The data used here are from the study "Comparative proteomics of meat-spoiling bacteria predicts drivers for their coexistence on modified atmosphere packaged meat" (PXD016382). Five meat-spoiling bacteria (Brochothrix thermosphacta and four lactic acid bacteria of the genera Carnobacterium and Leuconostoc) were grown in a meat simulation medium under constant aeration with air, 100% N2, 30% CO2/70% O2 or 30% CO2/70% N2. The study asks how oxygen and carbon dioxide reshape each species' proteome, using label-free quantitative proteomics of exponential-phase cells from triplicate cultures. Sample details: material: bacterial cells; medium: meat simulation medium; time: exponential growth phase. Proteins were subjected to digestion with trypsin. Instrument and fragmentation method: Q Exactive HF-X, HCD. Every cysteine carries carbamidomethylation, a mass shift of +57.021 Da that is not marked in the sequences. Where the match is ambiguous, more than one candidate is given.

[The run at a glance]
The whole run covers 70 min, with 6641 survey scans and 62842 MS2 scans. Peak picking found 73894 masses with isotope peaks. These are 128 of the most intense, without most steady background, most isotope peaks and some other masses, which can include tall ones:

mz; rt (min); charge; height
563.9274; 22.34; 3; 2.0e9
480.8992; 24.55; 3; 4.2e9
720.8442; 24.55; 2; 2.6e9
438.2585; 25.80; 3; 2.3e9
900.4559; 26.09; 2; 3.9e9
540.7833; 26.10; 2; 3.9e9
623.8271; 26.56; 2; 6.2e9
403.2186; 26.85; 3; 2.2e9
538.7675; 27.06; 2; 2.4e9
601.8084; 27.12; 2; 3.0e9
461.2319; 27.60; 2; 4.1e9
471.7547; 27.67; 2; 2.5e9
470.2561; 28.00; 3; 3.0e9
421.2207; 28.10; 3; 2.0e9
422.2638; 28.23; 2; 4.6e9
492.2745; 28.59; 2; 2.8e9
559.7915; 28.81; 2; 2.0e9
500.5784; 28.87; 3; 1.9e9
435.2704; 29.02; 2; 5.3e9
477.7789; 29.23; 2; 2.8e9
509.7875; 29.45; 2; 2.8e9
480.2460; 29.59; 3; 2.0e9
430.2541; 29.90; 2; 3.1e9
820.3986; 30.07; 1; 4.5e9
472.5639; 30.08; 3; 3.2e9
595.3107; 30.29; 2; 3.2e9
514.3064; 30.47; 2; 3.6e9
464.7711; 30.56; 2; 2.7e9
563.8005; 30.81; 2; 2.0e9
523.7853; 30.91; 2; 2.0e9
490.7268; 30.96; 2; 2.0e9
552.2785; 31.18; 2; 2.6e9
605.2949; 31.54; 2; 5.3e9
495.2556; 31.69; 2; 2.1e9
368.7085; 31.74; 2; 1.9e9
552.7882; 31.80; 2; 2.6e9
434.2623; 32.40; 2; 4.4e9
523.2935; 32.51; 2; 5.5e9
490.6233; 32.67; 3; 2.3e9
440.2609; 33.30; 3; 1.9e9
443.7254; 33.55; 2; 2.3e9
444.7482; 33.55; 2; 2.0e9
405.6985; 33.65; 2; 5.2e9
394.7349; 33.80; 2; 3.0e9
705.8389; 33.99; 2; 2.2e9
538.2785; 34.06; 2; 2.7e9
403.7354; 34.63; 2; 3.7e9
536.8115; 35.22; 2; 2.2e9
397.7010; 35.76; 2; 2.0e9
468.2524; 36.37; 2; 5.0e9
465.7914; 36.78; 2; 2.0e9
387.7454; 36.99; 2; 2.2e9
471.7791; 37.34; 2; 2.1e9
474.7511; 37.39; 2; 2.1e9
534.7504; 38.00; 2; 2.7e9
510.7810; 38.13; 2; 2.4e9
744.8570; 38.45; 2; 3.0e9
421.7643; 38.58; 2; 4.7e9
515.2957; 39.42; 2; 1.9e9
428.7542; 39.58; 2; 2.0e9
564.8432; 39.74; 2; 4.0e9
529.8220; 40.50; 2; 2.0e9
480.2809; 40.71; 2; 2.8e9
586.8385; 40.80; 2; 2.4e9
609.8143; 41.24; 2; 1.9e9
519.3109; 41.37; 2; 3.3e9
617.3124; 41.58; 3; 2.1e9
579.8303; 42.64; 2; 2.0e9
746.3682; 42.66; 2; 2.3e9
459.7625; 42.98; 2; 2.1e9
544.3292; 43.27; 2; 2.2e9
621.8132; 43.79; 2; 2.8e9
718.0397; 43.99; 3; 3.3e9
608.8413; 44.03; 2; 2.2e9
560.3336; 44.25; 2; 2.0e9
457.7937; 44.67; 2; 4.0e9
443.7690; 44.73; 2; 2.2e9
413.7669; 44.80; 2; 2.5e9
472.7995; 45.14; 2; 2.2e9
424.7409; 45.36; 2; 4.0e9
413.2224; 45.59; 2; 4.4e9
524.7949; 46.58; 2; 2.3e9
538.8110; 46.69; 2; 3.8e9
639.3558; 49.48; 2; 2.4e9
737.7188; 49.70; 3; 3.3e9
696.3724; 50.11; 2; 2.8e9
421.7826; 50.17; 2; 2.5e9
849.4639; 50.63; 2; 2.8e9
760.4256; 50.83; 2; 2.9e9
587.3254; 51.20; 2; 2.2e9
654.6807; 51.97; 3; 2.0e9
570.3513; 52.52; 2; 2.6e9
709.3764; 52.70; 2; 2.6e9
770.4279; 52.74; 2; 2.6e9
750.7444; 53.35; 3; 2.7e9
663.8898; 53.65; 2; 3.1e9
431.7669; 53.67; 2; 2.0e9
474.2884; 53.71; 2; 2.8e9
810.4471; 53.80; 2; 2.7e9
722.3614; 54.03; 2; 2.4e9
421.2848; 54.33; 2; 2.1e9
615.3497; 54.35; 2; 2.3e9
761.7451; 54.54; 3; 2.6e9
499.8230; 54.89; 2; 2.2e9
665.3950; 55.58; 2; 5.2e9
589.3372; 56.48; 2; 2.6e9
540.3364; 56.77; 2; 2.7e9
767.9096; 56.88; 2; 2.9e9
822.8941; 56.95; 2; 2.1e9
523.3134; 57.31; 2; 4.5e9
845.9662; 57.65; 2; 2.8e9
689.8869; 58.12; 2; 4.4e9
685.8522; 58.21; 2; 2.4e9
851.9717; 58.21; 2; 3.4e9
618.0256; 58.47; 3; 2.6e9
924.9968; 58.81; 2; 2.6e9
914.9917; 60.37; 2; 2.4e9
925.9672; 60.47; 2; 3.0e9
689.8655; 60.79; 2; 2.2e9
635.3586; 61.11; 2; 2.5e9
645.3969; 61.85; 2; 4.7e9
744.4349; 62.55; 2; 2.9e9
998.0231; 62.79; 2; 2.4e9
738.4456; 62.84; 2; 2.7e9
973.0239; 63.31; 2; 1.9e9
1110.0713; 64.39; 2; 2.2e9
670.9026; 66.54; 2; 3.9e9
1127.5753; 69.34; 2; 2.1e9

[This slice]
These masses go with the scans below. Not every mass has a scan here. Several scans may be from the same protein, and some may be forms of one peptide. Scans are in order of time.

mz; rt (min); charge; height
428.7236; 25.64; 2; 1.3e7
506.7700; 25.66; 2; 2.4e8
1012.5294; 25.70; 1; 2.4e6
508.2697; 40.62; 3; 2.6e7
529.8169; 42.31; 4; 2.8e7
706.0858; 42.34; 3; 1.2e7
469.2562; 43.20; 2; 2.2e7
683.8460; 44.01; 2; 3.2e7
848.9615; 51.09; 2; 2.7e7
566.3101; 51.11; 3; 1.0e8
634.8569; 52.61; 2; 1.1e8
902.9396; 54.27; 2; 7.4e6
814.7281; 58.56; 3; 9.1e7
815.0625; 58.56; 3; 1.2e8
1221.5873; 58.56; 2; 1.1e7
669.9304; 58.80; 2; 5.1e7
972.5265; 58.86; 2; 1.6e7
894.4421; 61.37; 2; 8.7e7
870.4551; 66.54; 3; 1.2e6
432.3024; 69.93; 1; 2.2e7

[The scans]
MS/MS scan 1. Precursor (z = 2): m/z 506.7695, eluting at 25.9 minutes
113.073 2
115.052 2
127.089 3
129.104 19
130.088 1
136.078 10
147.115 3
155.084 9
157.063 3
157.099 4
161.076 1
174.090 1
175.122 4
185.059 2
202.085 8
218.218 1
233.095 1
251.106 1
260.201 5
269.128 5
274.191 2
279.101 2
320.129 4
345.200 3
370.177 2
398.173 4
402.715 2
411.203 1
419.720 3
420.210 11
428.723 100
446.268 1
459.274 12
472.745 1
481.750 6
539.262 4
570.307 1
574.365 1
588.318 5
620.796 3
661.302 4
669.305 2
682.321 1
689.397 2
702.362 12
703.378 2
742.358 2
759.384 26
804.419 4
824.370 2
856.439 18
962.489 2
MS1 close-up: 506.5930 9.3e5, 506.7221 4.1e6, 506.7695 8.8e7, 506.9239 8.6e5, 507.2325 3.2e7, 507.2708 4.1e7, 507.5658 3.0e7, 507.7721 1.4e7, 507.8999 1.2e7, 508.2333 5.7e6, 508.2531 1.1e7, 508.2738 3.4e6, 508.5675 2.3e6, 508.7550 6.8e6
Ion assignments: y1 (175.12), y2 (274.19), y4 (459.27), y5 (588.32), y6 (702.36), y7 (759.38), y8 (856.44), y8^2+ (428.72), b2 (157.10), y5-H2O (570.31), y7-NH3 (742.36), y8-H2O^2+ (419.72), y8-NH3^2+ (420.21), a2 (129.10), internal PG-CO (127.09), internal PG (155.08), internal PGN (269.13), internal PGNE (398.17)
Putative peptide: GVPGNEGQVR [0.99]
From: M42 family metallopeptidase (RAK27_07355, A0AAW9JV50)

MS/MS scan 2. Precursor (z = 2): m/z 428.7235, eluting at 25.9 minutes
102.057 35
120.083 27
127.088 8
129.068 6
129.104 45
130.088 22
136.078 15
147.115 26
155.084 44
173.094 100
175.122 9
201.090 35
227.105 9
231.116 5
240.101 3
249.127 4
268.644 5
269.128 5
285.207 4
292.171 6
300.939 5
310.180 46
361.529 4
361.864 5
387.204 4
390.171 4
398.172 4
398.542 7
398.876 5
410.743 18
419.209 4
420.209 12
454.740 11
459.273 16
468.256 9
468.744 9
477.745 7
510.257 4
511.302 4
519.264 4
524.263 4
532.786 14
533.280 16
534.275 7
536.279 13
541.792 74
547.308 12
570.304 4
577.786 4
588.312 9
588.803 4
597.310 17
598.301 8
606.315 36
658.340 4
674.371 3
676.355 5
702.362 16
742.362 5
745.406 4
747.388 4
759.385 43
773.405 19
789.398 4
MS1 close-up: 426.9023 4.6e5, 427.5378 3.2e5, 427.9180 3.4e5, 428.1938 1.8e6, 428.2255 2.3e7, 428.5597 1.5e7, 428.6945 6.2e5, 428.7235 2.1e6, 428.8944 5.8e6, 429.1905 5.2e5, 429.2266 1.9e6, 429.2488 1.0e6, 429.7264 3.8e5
Relative to scan 1, this peptide measures about 156.09 Da lighter. The two peak together, so the shorter may have broken off the longer in the ion source. The peaks in common include that scan's y1, y4, y5, y6 and y7.
Ion assignments: y1 (175.12), y4 (459.27), y5 (588.31), y6 (702.36), y7 (759.39), b2 (155.08), b3 (269.13), b4 (398.17), y5-H2O (570.30), y7-NH3 (742.36), a2 (127.09), parent-NH3^2+ (420.21), E immonium (102.06)
Putative peptide: PGNEGQVR [0.98]
From: M42 family metallopeptidase (RAK27_07355, A0AAW9JV50)

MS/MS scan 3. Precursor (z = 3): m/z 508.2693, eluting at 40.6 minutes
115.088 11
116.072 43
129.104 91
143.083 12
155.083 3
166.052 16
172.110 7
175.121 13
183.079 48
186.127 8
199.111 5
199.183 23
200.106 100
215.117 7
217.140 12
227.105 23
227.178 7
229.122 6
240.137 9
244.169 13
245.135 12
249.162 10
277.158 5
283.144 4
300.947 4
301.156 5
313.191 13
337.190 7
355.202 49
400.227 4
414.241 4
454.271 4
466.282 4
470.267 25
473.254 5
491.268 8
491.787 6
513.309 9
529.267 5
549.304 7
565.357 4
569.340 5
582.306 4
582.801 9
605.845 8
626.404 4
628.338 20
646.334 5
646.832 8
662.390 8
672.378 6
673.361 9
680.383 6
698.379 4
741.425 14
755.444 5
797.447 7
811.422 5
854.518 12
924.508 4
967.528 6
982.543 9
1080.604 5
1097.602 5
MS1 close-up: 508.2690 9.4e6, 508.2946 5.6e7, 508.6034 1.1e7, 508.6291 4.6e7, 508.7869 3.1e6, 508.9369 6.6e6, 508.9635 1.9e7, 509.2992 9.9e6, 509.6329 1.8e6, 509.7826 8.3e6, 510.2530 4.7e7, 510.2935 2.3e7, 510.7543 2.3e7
Ion assignments: y1 (175.12), y3 (466.28), y4 (565.36), y5 (680.38), y6 (811.42), y7 (924.51), b2 (143.08), y9-H2O^2+ (582.31), y9-NH3^2+ (582.80), y10-H2O^2+ (646.33), y10-NH3^2+ (646.83), a2 (115.09), a3 (186.13)
Putative peptide: AAAQQELMDVYKR [0.90]
From: Membrane protein insertase YidC (yidC, A0AAW9K1B9)
Further peaks fit a co-eluting peptide: AQIIDGKVEVPEKP, charge 3, m/z 508.29; its peaks: y1 (116.07), b2 (200.11), y2 (244.17), b3 (313.19), y4 (470.27), y5 (569.34), y6 (698.38), y7 (797.45), y10 (1097.60)

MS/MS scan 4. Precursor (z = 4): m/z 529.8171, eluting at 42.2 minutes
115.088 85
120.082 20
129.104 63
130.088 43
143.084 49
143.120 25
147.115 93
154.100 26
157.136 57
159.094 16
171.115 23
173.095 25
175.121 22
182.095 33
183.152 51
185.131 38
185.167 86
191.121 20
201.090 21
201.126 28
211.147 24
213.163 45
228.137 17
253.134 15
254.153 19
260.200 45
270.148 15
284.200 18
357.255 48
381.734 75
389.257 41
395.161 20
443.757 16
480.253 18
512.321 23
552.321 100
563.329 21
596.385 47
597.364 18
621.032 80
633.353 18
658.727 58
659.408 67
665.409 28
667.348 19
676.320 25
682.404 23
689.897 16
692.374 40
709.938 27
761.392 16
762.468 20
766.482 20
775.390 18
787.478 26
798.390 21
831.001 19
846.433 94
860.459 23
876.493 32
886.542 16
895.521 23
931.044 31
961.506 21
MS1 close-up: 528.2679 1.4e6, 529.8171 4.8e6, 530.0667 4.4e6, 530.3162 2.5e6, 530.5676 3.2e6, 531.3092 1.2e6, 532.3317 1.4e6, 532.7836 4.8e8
Ion assignments: y1 (147.12), y2 (260.20), y3 (357.26), y6 (596.39), y13^2+ (709.94), y14^2+ (766.48), y15^2+ (831.00), y16^2+ (895.52), y17^2+ (931.04), y17^3+ (621.03), y18^3+ (658.73), y19^3+ (682.40), b2 (143.08), y1-H2O (129.10), y1-NH3 (130.09), a2 (115.09)
Putative peptide: AAIAEELKDRPVVQPAAPIK [0.99]
From: Membrane protein insertase YidC (yidC, A0AAW9K1B9)

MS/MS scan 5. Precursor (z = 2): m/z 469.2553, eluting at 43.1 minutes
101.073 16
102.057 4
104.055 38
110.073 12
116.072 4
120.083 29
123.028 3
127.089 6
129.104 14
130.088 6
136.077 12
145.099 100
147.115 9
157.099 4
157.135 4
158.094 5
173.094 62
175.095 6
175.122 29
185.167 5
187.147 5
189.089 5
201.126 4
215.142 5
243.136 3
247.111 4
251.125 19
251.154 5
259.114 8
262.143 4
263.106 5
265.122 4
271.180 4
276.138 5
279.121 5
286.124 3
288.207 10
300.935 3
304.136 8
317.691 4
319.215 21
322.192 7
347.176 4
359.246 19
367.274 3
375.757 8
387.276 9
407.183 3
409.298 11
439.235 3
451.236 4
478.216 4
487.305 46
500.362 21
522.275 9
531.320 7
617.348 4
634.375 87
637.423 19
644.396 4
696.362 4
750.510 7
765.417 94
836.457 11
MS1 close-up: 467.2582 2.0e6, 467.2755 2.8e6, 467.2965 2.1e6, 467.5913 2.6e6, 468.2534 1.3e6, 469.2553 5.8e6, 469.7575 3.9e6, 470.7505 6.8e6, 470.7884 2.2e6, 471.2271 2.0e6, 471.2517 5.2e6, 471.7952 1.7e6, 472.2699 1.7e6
Ion assignments: y1 (175.12), y2 (288.21), y3 (359.25), y4 (487.31), y5 (634.38), y5^2+ (317.69), y6 (765.42), y7 (836.46), b2 (173.09), b3 (304.14), y1-NH3 (158.09), y2-NH3 (271.18), y5-NH3 (617.35), b3-H2O (286.12), a2 (145.10), a3 (276.14), internal MF-CO (251.13), internal MF (279.12), internal FQA (347.18), internal MFQ (407.18), internal AMFQ (478.22), Q immonium (101.07), M immonium (104.06), F immonium (120.08)
Putative peptide: TAMFQAIR [0.99]
From: Membrane protein insertase YidC (yidC, A0AAW9K1B9)

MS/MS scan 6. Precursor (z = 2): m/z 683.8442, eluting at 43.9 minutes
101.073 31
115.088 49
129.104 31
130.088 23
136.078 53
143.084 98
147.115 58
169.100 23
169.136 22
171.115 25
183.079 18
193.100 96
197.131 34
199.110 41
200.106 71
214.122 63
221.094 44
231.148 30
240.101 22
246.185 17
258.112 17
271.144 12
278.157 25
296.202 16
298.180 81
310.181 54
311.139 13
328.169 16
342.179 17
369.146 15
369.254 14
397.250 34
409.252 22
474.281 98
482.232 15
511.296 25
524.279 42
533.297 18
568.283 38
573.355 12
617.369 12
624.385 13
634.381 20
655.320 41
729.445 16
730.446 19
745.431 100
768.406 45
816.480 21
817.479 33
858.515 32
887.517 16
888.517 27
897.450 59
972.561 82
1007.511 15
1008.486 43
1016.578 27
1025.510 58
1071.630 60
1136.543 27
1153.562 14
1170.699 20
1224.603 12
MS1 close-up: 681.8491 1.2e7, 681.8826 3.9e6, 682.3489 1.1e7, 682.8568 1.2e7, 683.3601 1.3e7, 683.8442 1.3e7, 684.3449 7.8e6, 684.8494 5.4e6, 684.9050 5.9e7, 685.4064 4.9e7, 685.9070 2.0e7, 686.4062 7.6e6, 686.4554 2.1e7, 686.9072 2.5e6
Against scan 3, the neutral mass is about 156.11 Da lighter. Shared peaks include that scan's b2. Moved by the same mass: that scan's y4 to 409.25 (y3 here), y5 to 524.28 (y4 here), y6 to 655.32 (y5 here), y7 to 768.41 (y6 here).
Ion assignments: y1 (147.12), y2 (310.18), y3 (409.25), y4 (524.28), y5 (655.32), y6 (768.41), y7 (897.45), y8 (1025.51), y9 (1153.56), y10 (1224.60), b2 (143.08), b3 (214.12), b4 (342.18), y1-H2O (129.10), y1-NH3 (130.09), y8-NH3 (1008.49), y9-NH3 (1136.54), y9-H2O^2+ (568.28), a2 (115.09), internal AAQ (271.14), Q immonium (101.07), Y immonium (136.08)
Putative peptide: AAAQQELMDVYK [0.99]
From: Membrane protein insertase YidC (yidC, A0AAW9K1B9)

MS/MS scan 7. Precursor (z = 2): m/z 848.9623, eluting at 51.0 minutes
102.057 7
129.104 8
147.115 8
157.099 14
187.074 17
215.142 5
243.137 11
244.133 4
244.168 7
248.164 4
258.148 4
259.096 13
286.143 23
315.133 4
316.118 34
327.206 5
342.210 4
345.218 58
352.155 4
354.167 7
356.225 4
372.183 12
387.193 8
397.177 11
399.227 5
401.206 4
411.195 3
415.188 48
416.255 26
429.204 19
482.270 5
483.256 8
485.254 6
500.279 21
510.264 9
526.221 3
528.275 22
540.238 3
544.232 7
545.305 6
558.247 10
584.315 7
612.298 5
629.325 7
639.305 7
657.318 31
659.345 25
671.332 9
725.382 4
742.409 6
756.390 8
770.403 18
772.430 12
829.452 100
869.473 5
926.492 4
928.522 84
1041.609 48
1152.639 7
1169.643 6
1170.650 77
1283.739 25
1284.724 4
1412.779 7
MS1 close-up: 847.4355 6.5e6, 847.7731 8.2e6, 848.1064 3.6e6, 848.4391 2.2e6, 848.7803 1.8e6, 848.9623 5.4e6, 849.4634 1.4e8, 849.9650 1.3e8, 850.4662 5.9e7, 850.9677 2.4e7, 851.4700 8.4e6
Ion assignments: y1 (147.12), y11 (1169.64), b4 (429.20), b5 (528.28), b4-H2O (411.20), b5-H2O (510.26), a5 (500.28)
Putative peptide: NADKVFYDGLGSVIAK [0.50]
From: M42 family metallopeptidase (RAK27_07355, A0AAW9JV50), if the peptide is right

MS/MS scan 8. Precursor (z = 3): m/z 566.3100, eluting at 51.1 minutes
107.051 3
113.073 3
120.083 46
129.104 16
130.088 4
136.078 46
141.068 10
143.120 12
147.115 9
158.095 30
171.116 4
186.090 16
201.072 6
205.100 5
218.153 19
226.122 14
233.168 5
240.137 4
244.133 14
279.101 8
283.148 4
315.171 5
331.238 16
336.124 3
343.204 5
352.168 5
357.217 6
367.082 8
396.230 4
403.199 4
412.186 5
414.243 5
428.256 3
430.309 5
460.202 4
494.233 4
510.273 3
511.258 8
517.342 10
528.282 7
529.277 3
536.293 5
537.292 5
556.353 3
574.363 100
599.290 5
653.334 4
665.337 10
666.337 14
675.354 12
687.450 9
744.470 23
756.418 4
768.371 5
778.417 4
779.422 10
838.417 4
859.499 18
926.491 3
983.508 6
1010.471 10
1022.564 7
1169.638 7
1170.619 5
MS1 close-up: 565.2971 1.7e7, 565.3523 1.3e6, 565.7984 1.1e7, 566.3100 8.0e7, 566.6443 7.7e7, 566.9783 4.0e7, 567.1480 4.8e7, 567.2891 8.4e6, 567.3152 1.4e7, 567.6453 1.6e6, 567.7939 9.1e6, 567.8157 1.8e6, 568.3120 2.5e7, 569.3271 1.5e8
Ion assignments: y1 (147.12), y2 (218.15), y3 (331.24), y4 (430.31), y5 (517.34), y6 (574.36), y7 (687.45), y8 (744.47), y9 (859.50), y10 (1022.56), y11 (1169.64), y14^2+ (756.42), b2 (186.09), b5 (528.28), b6 (675.35), b7 (838.42), b9 (1010.47), y1-H2O (129.10), y1-NH3 (130.09), y6-H2O (556.35), b4-NH3 (412.19), b5-H2O (510.27), b5-NH3 (511.26), a2 (158.10), internal GL-CO (143.12), internal GL (171.12), internal DK (244.13), internal YD (279.10), internal ADK (315.17), internal YDG (336.12), internal DKV (343.20), internal LGSV (357.22), internal ADKV (414.24), F immonium (120.08), Y immonium (136.08)
Putative peptide: NADKVFYDGLGSVIAK [0.99]
From: M42 family metallopeptidase (RAK27_07355, A0AAW9JV50)
Further peaks fit a co-eluting peptide: FGFIETPYR, charge 2, m/z 565.30; its peaks: b2 (205.10), b3 (352.17), y4 (536.29), y5 (665.34), y6 (778.42)

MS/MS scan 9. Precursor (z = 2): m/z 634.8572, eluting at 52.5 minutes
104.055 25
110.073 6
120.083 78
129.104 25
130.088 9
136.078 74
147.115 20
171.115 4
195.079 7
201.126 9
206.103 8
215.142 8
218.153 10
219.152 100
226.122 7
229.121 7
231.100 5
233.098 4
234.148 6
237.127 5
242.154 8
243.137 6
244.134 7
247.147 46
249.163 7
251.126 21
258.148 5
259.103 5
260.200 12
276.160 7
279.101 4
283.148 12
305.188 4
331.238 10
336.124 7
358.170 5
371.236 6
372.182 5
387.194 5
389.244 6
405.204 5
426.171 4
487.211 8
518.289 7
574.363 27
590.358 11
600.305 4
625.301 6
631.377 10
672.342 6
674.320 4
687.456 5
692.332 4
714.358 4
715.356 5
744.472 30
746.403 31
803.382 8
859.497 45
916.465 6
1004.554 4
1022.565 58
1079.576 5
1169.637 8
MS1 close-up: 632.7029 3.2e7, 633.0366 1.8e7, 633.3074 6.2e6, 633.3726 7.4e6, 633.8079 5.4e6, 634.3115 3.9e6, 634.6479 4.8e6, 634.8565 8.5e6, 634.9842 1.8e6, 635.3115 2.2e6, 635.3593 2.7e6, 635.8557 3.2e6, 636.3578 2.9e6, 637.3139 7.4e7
Relative to scan 8, this peptide measures about 428.21 Da lighter. Shared peaks include that scan's y2, y3, y6, y7, y8, y9, y10 and y11. Shifted by that mass: scan 8's b6 to 247.15 (b2 here).
Ion assignments: y1 (147.12), y2 (218.15), y3 (331.24), y6 (574.36), y7 (687.46), y8 (744.47), y9 (859.50), y10 (1022.57), y11 (1169.64), b2 (247.15), y1-H2O (129.10), y1-NH3 (130.09), y2-NH3 (201.13), y10-H2O (1004.55), a2 (219.15), internal GL (171.12), internal GSV-H2O (226.12), internal GSV (244.13), internal LGS (258.15), internal YD (279.10), internal YDG (336.12), internal SVIA (371.24), internal FYD (426.17), F immonium (120.08), Y immonium (136.08)
Putative peptide: VFYDGLGSVIAK [0.99]
From: M42 family metallopeptidase (RAK27_07355, A0AAW9JV50)

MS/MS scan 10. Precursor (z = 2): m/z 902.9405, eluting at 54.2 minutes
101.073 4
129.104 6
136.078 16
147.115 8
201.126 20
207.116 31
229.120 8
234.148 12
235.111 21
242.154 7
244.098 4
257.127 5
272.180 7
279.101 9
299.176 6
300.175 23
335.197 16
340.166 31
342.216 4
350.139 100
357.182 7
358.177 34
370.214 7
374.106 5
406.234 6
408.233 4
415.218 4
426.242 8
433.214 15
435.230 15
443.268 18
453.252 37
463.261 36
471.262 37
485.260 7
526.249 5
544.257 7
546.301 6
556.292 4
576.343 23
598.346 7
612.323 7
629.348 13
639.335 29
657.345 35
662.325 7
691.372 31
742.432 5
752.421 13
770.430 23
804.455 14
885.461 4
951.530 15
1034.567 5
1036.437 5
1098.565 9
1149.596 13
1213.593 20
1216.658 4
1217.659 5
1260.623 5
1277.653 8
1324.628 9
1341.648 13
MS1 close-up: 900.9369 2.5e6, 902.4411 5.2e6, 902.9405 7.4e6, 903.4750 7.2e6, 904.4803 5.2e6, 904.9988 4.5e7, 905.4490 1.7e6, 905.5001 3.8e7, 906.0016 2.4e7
Ion assignments: y1 (147.12), y2 (234.15), y3 (335.20), y4 (406.23), y5 (463.26), y6 (576.34), y7 (691.37), y8 (804.46), y9 (951.53), y10 (1098.57), y11 (1213.59), y12 (1341.65), b2 (235.11), b3 (350.14), y1-H2O (129.10), y10-CH4SO (1034.57), y11-CH4SO (1149.60), y12-CH4SO (1277.65), y12-NH3 (1324.63), y12-H2O^2+ (662.33), a2 (207.12), internal IGA (242.15), internal DIQ (357.18), Q immonium (101.07), Y immonium (136.08)
Putative peptide: AYDIQDM(ox)FIDIGATSK at M+1 [0.99]
From: M42 family metallopeptidase (RAK27_07355, A0AAW9JV50)

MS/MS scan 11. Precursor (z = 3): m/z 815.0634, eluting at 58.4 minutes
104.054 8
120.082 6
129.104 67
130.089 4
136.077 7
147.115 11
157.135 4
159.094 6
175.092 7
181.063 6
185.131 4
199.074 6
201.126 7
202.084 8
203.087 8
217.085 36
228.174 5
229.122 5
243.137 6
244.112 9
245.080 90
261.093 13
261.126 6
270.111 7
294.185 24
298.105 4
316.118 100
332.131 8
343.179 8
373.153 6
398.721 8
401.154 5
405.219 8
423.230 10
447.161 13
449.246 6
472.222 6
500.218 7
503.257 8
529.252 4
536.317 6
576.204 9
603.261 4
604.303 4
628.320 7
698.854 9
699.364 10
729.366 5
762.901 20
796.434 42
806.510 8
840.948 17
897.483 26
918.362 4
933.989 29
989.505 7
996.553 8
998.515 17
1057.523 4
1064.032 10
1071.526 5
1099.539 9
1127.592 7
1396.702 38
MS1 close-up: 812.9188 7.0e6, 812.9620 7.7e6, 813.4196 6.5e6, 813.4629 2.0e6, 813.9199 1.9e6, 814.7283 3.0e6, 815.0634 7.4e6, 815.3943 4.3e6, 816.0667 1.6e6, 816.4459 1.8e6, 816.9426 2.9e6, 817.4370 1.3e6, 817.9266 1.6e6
Ion assignments: y1 (147.12), y2 (294.19), y3 (423.23), y4 (536.32), y6 (796.43), y6^2+ (398.72), y7 (897.48), y7^2+ (449.25), y8 (996.55), y9 (1127.59), y12 (1396.70), y12^2+ (698.85), y13^2+ (762.90), y15^2+ (840.95), y16^2+ (933.99), y17^2+ (998.52), y18^2+ (1064.03), b2 (245.08), b3 (316.12), b4 (447.16), b5 (576.20), y1-H2O (129.10), y1-NH3 (130.09), y3-H2O (405.22), y17-H2O^2+ (989.51), b3-H2O (298.11), a2 (217.09), internal AM-CO (175.09), internal VT (201.13), internal AM (203.09), internal VK (228.17), internal IE (243.14), internal WG (244.11), internal ME (261.09), internal PY (261.13), internal PGD (270.11), internal EAM (332.13), internal WGV (343.18), internal EWG (373.15), internal PGDM (401.15), internal EWGV (472.22), internal PYIE (503.26), M immonium (104.05), F immonium (120.08), Y immonium (136.08), W immonium (159.09)
Putative peptide: DEAMEWGVKPGDMVTPYIEFK at M+1 [0.99]
From: M42 family metallopeptidase (RAK27_07355, A0AAW9JV50)

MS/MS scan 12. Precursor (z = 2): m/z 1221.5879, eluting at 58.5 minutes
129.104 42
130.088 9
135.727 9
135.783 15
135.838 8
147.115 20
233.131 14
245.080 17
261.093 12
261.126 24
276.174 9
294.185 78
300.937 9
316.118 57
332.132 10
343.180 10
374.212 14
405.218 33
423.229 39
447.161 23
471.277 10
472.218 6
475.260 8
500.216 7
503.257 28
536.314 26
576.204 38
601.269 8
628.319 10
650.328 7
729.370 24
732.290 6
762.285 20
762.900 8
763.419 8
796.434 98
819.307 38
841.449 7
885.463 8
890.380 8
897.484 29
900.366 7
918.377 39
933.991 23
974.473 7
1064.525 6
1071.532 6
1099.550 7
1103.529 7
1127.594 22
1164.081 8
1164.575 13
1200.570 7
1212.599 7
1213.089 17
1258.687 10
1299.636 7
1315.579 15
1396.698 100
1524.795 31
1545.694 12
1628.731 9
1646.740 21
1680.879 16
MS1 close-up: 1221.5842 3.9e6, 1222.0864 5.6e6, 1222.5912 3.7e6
Ion assignments: y1 (147.12), y2 (294.19), y3 (423.23), y4 (536.31), y6 (796.43), y7 (897.48), y9 (1127.59), y11 (1299.64), y11^2+ (650.33), y12 (1396.70), y13 (1524.80), y13^2+ (762.90), y15 (1680.88), y16^2+ (933.99), y19^2+ (1099.55), y20^2+ (1164.08), b2 (245.08), b3 (316.12), b4 (447.16), b5 (576.20), b6 (762.29), b7 (819.31), b8 (918.38), b12 (1315.58), b14 (1545.69), b15 (1646.74), y1-H2O (129.10), y1-NH3 (130.09), y2-H2O (276.17), y3-H2O (405.22), b8-H2O (900.37), b15-H2O (1628.73), a8 (890.38), internal PY-CO (233.13), internal ME (261.09), internal PY (261.13), internal EAM (332.13), internal WGV (343.18), internal PYI (374.21), internal WGVK (471.28), internal TPYI (475.26), internal PYIE (503.26), internal PGDMVT (601.27), y20^2+ 13C (1164.58)
Putative peptide: DEAMEWGVKPGDMVTPYIEFK [0.99]
From: M42 family metallopeptidase (RAK27_07355, A0AAW9JV50)

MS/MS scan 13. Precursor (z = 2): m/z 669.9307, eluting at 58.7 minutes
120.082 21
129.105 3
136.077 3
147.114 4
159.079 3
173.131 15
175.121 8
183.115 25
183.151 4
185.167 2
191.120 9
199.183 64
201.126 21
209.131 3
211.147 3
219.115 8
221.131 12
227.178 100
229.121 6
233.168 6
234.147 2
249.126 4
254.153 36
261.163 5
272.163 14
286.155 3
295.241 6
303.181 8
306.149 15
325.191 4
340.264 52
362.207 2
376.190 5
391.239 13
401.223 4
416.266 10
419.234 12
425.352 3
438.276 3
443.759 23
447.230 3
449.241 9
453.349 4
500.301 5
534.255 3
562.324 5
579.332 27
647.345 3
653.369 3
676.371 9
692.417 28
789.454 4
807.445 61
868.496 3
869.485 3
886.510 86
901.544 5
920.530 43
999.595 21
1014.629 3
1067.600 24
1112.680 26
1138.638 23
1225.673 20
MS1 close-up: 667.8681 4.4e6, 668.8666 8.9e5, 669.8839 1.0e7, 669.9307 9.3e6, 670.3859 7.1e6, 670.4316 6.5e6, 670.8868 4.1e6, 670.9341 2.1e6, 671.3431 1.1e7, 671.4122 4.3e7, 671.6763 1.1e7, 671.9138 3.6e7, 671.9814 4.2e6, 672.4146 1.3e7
Ion assignments: y1 (147.11), y2 (234.15), y3 (362.21), y4 (449.24), y5 (562.32), y6 (676.37), y7 (789.45), y8 (886.51), y8^2+ (443.76), y9 (999.60), y9^2+ (500.30), y10 (1112.68), b2 (227.18), b3 (340.26), b4 (453.35), y1-H2O (129.11), y8-H2O (868.50), y8-NH3 (869.49), a2 (199.18), a4 (425.35), internal LP-CO (183.15), internal LP (211.15), internal PLN (325.19), internal LPLN (438.28), internal PLNLSQ (653.37)
Putative peptide: IIILPLNLSQSK [0.99]
From: Membrane protein insertase YidC (yidC, A0AAW9K1B9)
Further peaks fit a co-eluting peptide: ISAFLDIYIQR, charge 2, m/z 669.88; its peaks: y1 (175.12), b2 (201.13), b3 (272.16), y2 (303.18), y3 (416.27), b4 (419.23), y4 (579.33), b6 (647.35), y5 (692.42), y6 (807.45), y7 (920.53), y8 (1067.60), y9 (1138.64), y10 (1225.67)

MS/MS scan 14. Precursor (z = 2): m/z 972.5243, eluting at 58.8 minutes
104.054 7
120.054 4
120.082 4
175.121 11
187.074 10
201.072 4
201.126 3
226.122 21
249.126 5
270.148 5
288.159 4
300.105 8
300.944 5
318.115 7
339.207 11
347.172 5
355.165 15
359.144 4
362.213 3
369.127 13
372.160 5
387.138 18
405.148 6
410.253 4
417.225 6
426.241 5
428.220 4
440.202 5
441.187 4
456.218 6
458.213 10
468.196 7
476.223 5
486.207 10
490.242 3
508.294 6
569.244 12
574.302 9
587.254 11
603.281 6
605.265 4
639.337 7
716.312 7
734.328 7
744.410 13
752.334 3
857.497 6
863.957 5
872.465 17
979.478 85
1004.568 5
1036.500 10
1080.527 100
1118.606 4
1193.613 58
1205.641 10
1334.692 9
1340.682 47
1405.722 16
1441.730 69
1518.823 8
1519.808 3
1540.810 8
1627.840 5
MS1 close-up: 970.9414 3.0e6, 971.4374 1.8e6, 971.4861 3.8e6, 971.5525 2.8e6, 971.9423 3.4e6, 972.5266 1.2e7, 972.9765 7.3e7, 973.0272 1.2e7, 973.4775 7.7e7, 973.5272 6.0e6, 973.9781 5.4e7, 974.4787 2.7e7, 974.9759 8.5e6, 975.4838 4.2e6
Ion assignments: y1 (175.12), y3 (347.17), y5 (574.30), y7 (744.41), y8 (857.50), y9 (1004.57), y10 (1118.61), y11 (1205.64), y12 (1334.69), y13 (1405.72), y14 (1518.82), y16^2+ (872.47), b2 (201.13), b4 (426.24), y16-NH3^2+ (863.96), F immonium (120.08)
Putative peptide: LSPQIAESNFLGINLGDR [0.99]
From: Membrane protein insertase YidC (yidC, A0AAW9K1B9)
Further peaks fit a co-eluting peptide: EGMSVTFITPNEMGYLR, charge 2, m/z 972.97; its peaks: b2 (187.07), b3 (318.12), b4 (405.15), y4 (508.29), b6 (605.27), y5 (639.34), b7 (752.33), y8 (979.48), y9 (1080.53), y10 (1193.61), y11 (1340.68), y12 (1441.73), y13 (1540.81), y14 (1627.84)

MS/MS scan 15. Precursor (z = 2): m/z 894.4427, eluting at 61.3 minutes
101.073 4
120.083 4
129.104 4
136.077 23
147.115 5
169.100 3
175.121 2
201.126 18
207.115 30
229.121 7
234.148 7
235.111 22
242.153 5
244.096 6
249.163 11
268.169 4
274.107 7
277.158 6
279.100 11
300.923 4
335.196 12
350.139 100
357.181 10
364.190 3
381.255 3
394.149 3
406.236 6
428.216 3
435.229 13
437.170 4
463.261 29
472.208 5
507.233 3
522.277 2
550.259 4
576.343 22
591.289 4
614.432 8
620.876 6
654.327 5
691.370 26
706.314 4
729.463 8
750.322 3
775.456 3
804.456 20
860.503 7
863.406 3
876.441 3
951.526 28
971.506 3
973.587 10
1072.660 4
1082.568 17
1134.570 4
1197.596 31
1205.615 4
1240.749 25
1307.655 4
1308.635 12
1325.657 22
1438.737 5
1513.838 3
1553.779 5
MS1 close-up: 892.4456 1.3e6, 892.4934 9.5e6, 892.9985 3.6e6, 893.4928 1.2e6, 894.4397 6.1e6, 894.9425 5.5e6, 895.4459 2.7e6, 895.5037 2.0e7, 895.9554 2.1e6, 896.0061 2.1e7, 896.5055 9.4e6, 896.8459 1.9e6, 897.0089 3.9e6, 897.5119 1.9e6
Ion assignments: y1 (147.12), y2 (234.15), y3 (335.20), y4 (406.24), y5 (463.26), y6 (576.34), y7 (691.37), y8 (804.46), y9 (951.53), y10 (1082.57), y11 (1197.60), y12 (1325.66), y13 (1438.74), y14 (1553.78), b2 (235.11), b3 (350.14), b5 (591.29), b6 (706.31), y1-H2O (129.10), y12-H2O (1307.66), y12-NH3 (1308.64), y12-H2O^2+ (654.33), a2 (207.12), internal DI-CO (201.13), internal DI (229.12), internal IQ (242.15), internal QD (244.10), internal YD (279.10), internal DIQ (357.18), internal DMF (394.15), internal DIQD (472.21), internal DMFI (507.23), Q immonium (101.07), F immonium (120.08), Y immonium (136.08)
Putative peptide: AYDIQDMFIDIGATSK [0.99]
From: M42 family metallopeptidase (RAK27_07355, A0AAW9JV50)

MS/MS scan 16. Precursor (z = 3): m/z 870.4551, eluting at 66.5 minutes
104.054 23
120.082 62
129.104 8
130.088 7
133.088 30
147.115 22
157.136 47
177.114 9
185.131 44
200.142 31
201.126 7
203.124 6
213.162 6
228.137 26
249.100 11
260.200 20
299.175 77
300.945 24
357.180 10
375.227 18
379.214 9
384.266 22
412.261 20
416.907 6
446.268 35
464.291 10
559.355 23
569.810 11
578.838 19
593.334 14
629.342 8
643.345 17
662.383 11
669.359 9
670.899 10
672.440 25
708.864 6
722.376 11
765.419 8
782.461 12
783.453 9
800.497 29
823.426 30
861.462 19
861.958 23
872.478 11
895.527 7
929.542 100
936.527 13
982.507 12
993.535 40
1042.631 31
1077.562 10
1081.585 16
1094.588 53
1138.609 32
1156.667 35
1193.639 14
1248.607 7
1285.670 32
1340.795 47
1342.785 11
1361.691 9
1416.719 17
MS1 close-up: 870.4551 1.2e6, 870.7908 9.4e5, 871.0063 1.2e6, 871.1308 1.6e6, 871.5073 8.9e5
Ion assignments: y1 (147.12), y2 (260.20), y4 (464.29), y5 (593.33), y6 (722.38), y7 (823.43), y8 (936.53), y9 (993.54), y10 (1094.59), y11 (1193.64), b2 (213.16), b9 (982.51), b10 (1081.59), b11 (1138.61), b11^2+ (569.81), b12 (1285.67), b12^2+ (643.35), b13 (1416.72), b13^2+ (708.86), y1-H2O (129.10), y1-NH3 (130.09), y10-NH3 (1077.56), internal AGHL (379.21), M immonium (104.05), F immonium (120.08)
Putative peptide: VLFAGHLDEVGFMVTGITEEGFLK [0.90]
From: M42 family metallopeptidase (RAK27_07355, A0AAW9JV50)

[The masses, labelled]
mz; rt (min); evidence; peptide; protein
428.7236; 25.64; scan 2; PGNEGQVR; M42 family metallopeptidase (A0AAW9JV50)
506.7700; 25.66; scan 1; GVPGNEGQVR; M42 family metallopeptidase (A0AAW9JV50)
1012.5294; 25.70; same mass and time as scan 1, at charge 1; GVPGNEGQVR; M42 family metallopeptidase (A0AAW9JV50)
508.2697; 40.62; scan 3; AAAQQELMDVYKR; yidC
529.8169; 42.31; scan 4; AAIAEELKDRPVVQPAAPIK; yidC
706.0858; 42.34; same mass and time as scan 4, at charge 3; AAIAEELKDRPVVQPAAPIK; yidC
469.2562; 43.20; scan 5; TAMFQAIR; yidC
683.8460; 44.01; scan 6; AAAQQELMDVYK; yidC
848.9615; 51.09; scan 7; NADKVFYDGLGSVIAK (uncertain); M42 family metallopeptidase (A0AAW9JV50), if the peptide is right
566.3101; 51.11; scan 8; NADKVFYDGLGSVIAK; M42 family metallopeptidase (A0AAW9JV50)
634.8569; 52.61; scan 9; VFYDGLGSVIAK; M42 family metallopeptidase (A0AAW9JV50)
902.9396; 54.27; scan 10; AYDIQDM(ox)FIDIGATSK at M+1; M42 family metallopeptidase (A0AAW9JV50)
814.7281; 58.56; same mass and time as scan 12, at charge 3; DEAMEWGVKPGDMVTPYIEFK; M42 family metallopeptidase (A0AAW9JV50)
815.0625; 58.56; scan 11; DEAMEWGVKPGDMVTPYIEFK at M+1; M42 family metallopeptidase (A0AAW9JV50)
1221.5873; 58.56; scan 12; DEAMEWGVKPGDMVTPYIEFK; M42 family metallopeptidase (A0AAW9JV50)
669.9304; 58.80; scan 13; IIILPLNLSQSK; yidC
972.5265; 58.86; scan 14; LSPQIAESNFLGINLGDR; yidC
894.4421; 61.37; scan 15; AYDIQDMFIDIGATSK; M42 family metallopeptidase (A0AAW9JV50)
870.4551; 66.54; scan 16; VLFAGHLDEVGFMVTGITEEGFLK; M42 family metallopeptidase (A0AAW9JV50)
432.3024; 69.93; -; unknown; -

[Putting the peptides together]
- Scans 1, 2, 8, 9, 10, 11, 12, 15 and 16: 7 peptides of M42 family metallopeptidase (RAK27_07355, A0AAW9JV50). These scans cover residues 17-26, 36-51, 61-84 and 131-167 of its 360 residues. Scan 7 may belong here too.
- Scans 3, 4, 5, 6, 13 and 14: 6 peptides of Membrane protein insertase YidC (yidC, A0AAW9K1B9). These scans cover residues 72-83, 116-128, 150-175 and 256-275 of its 304 residues.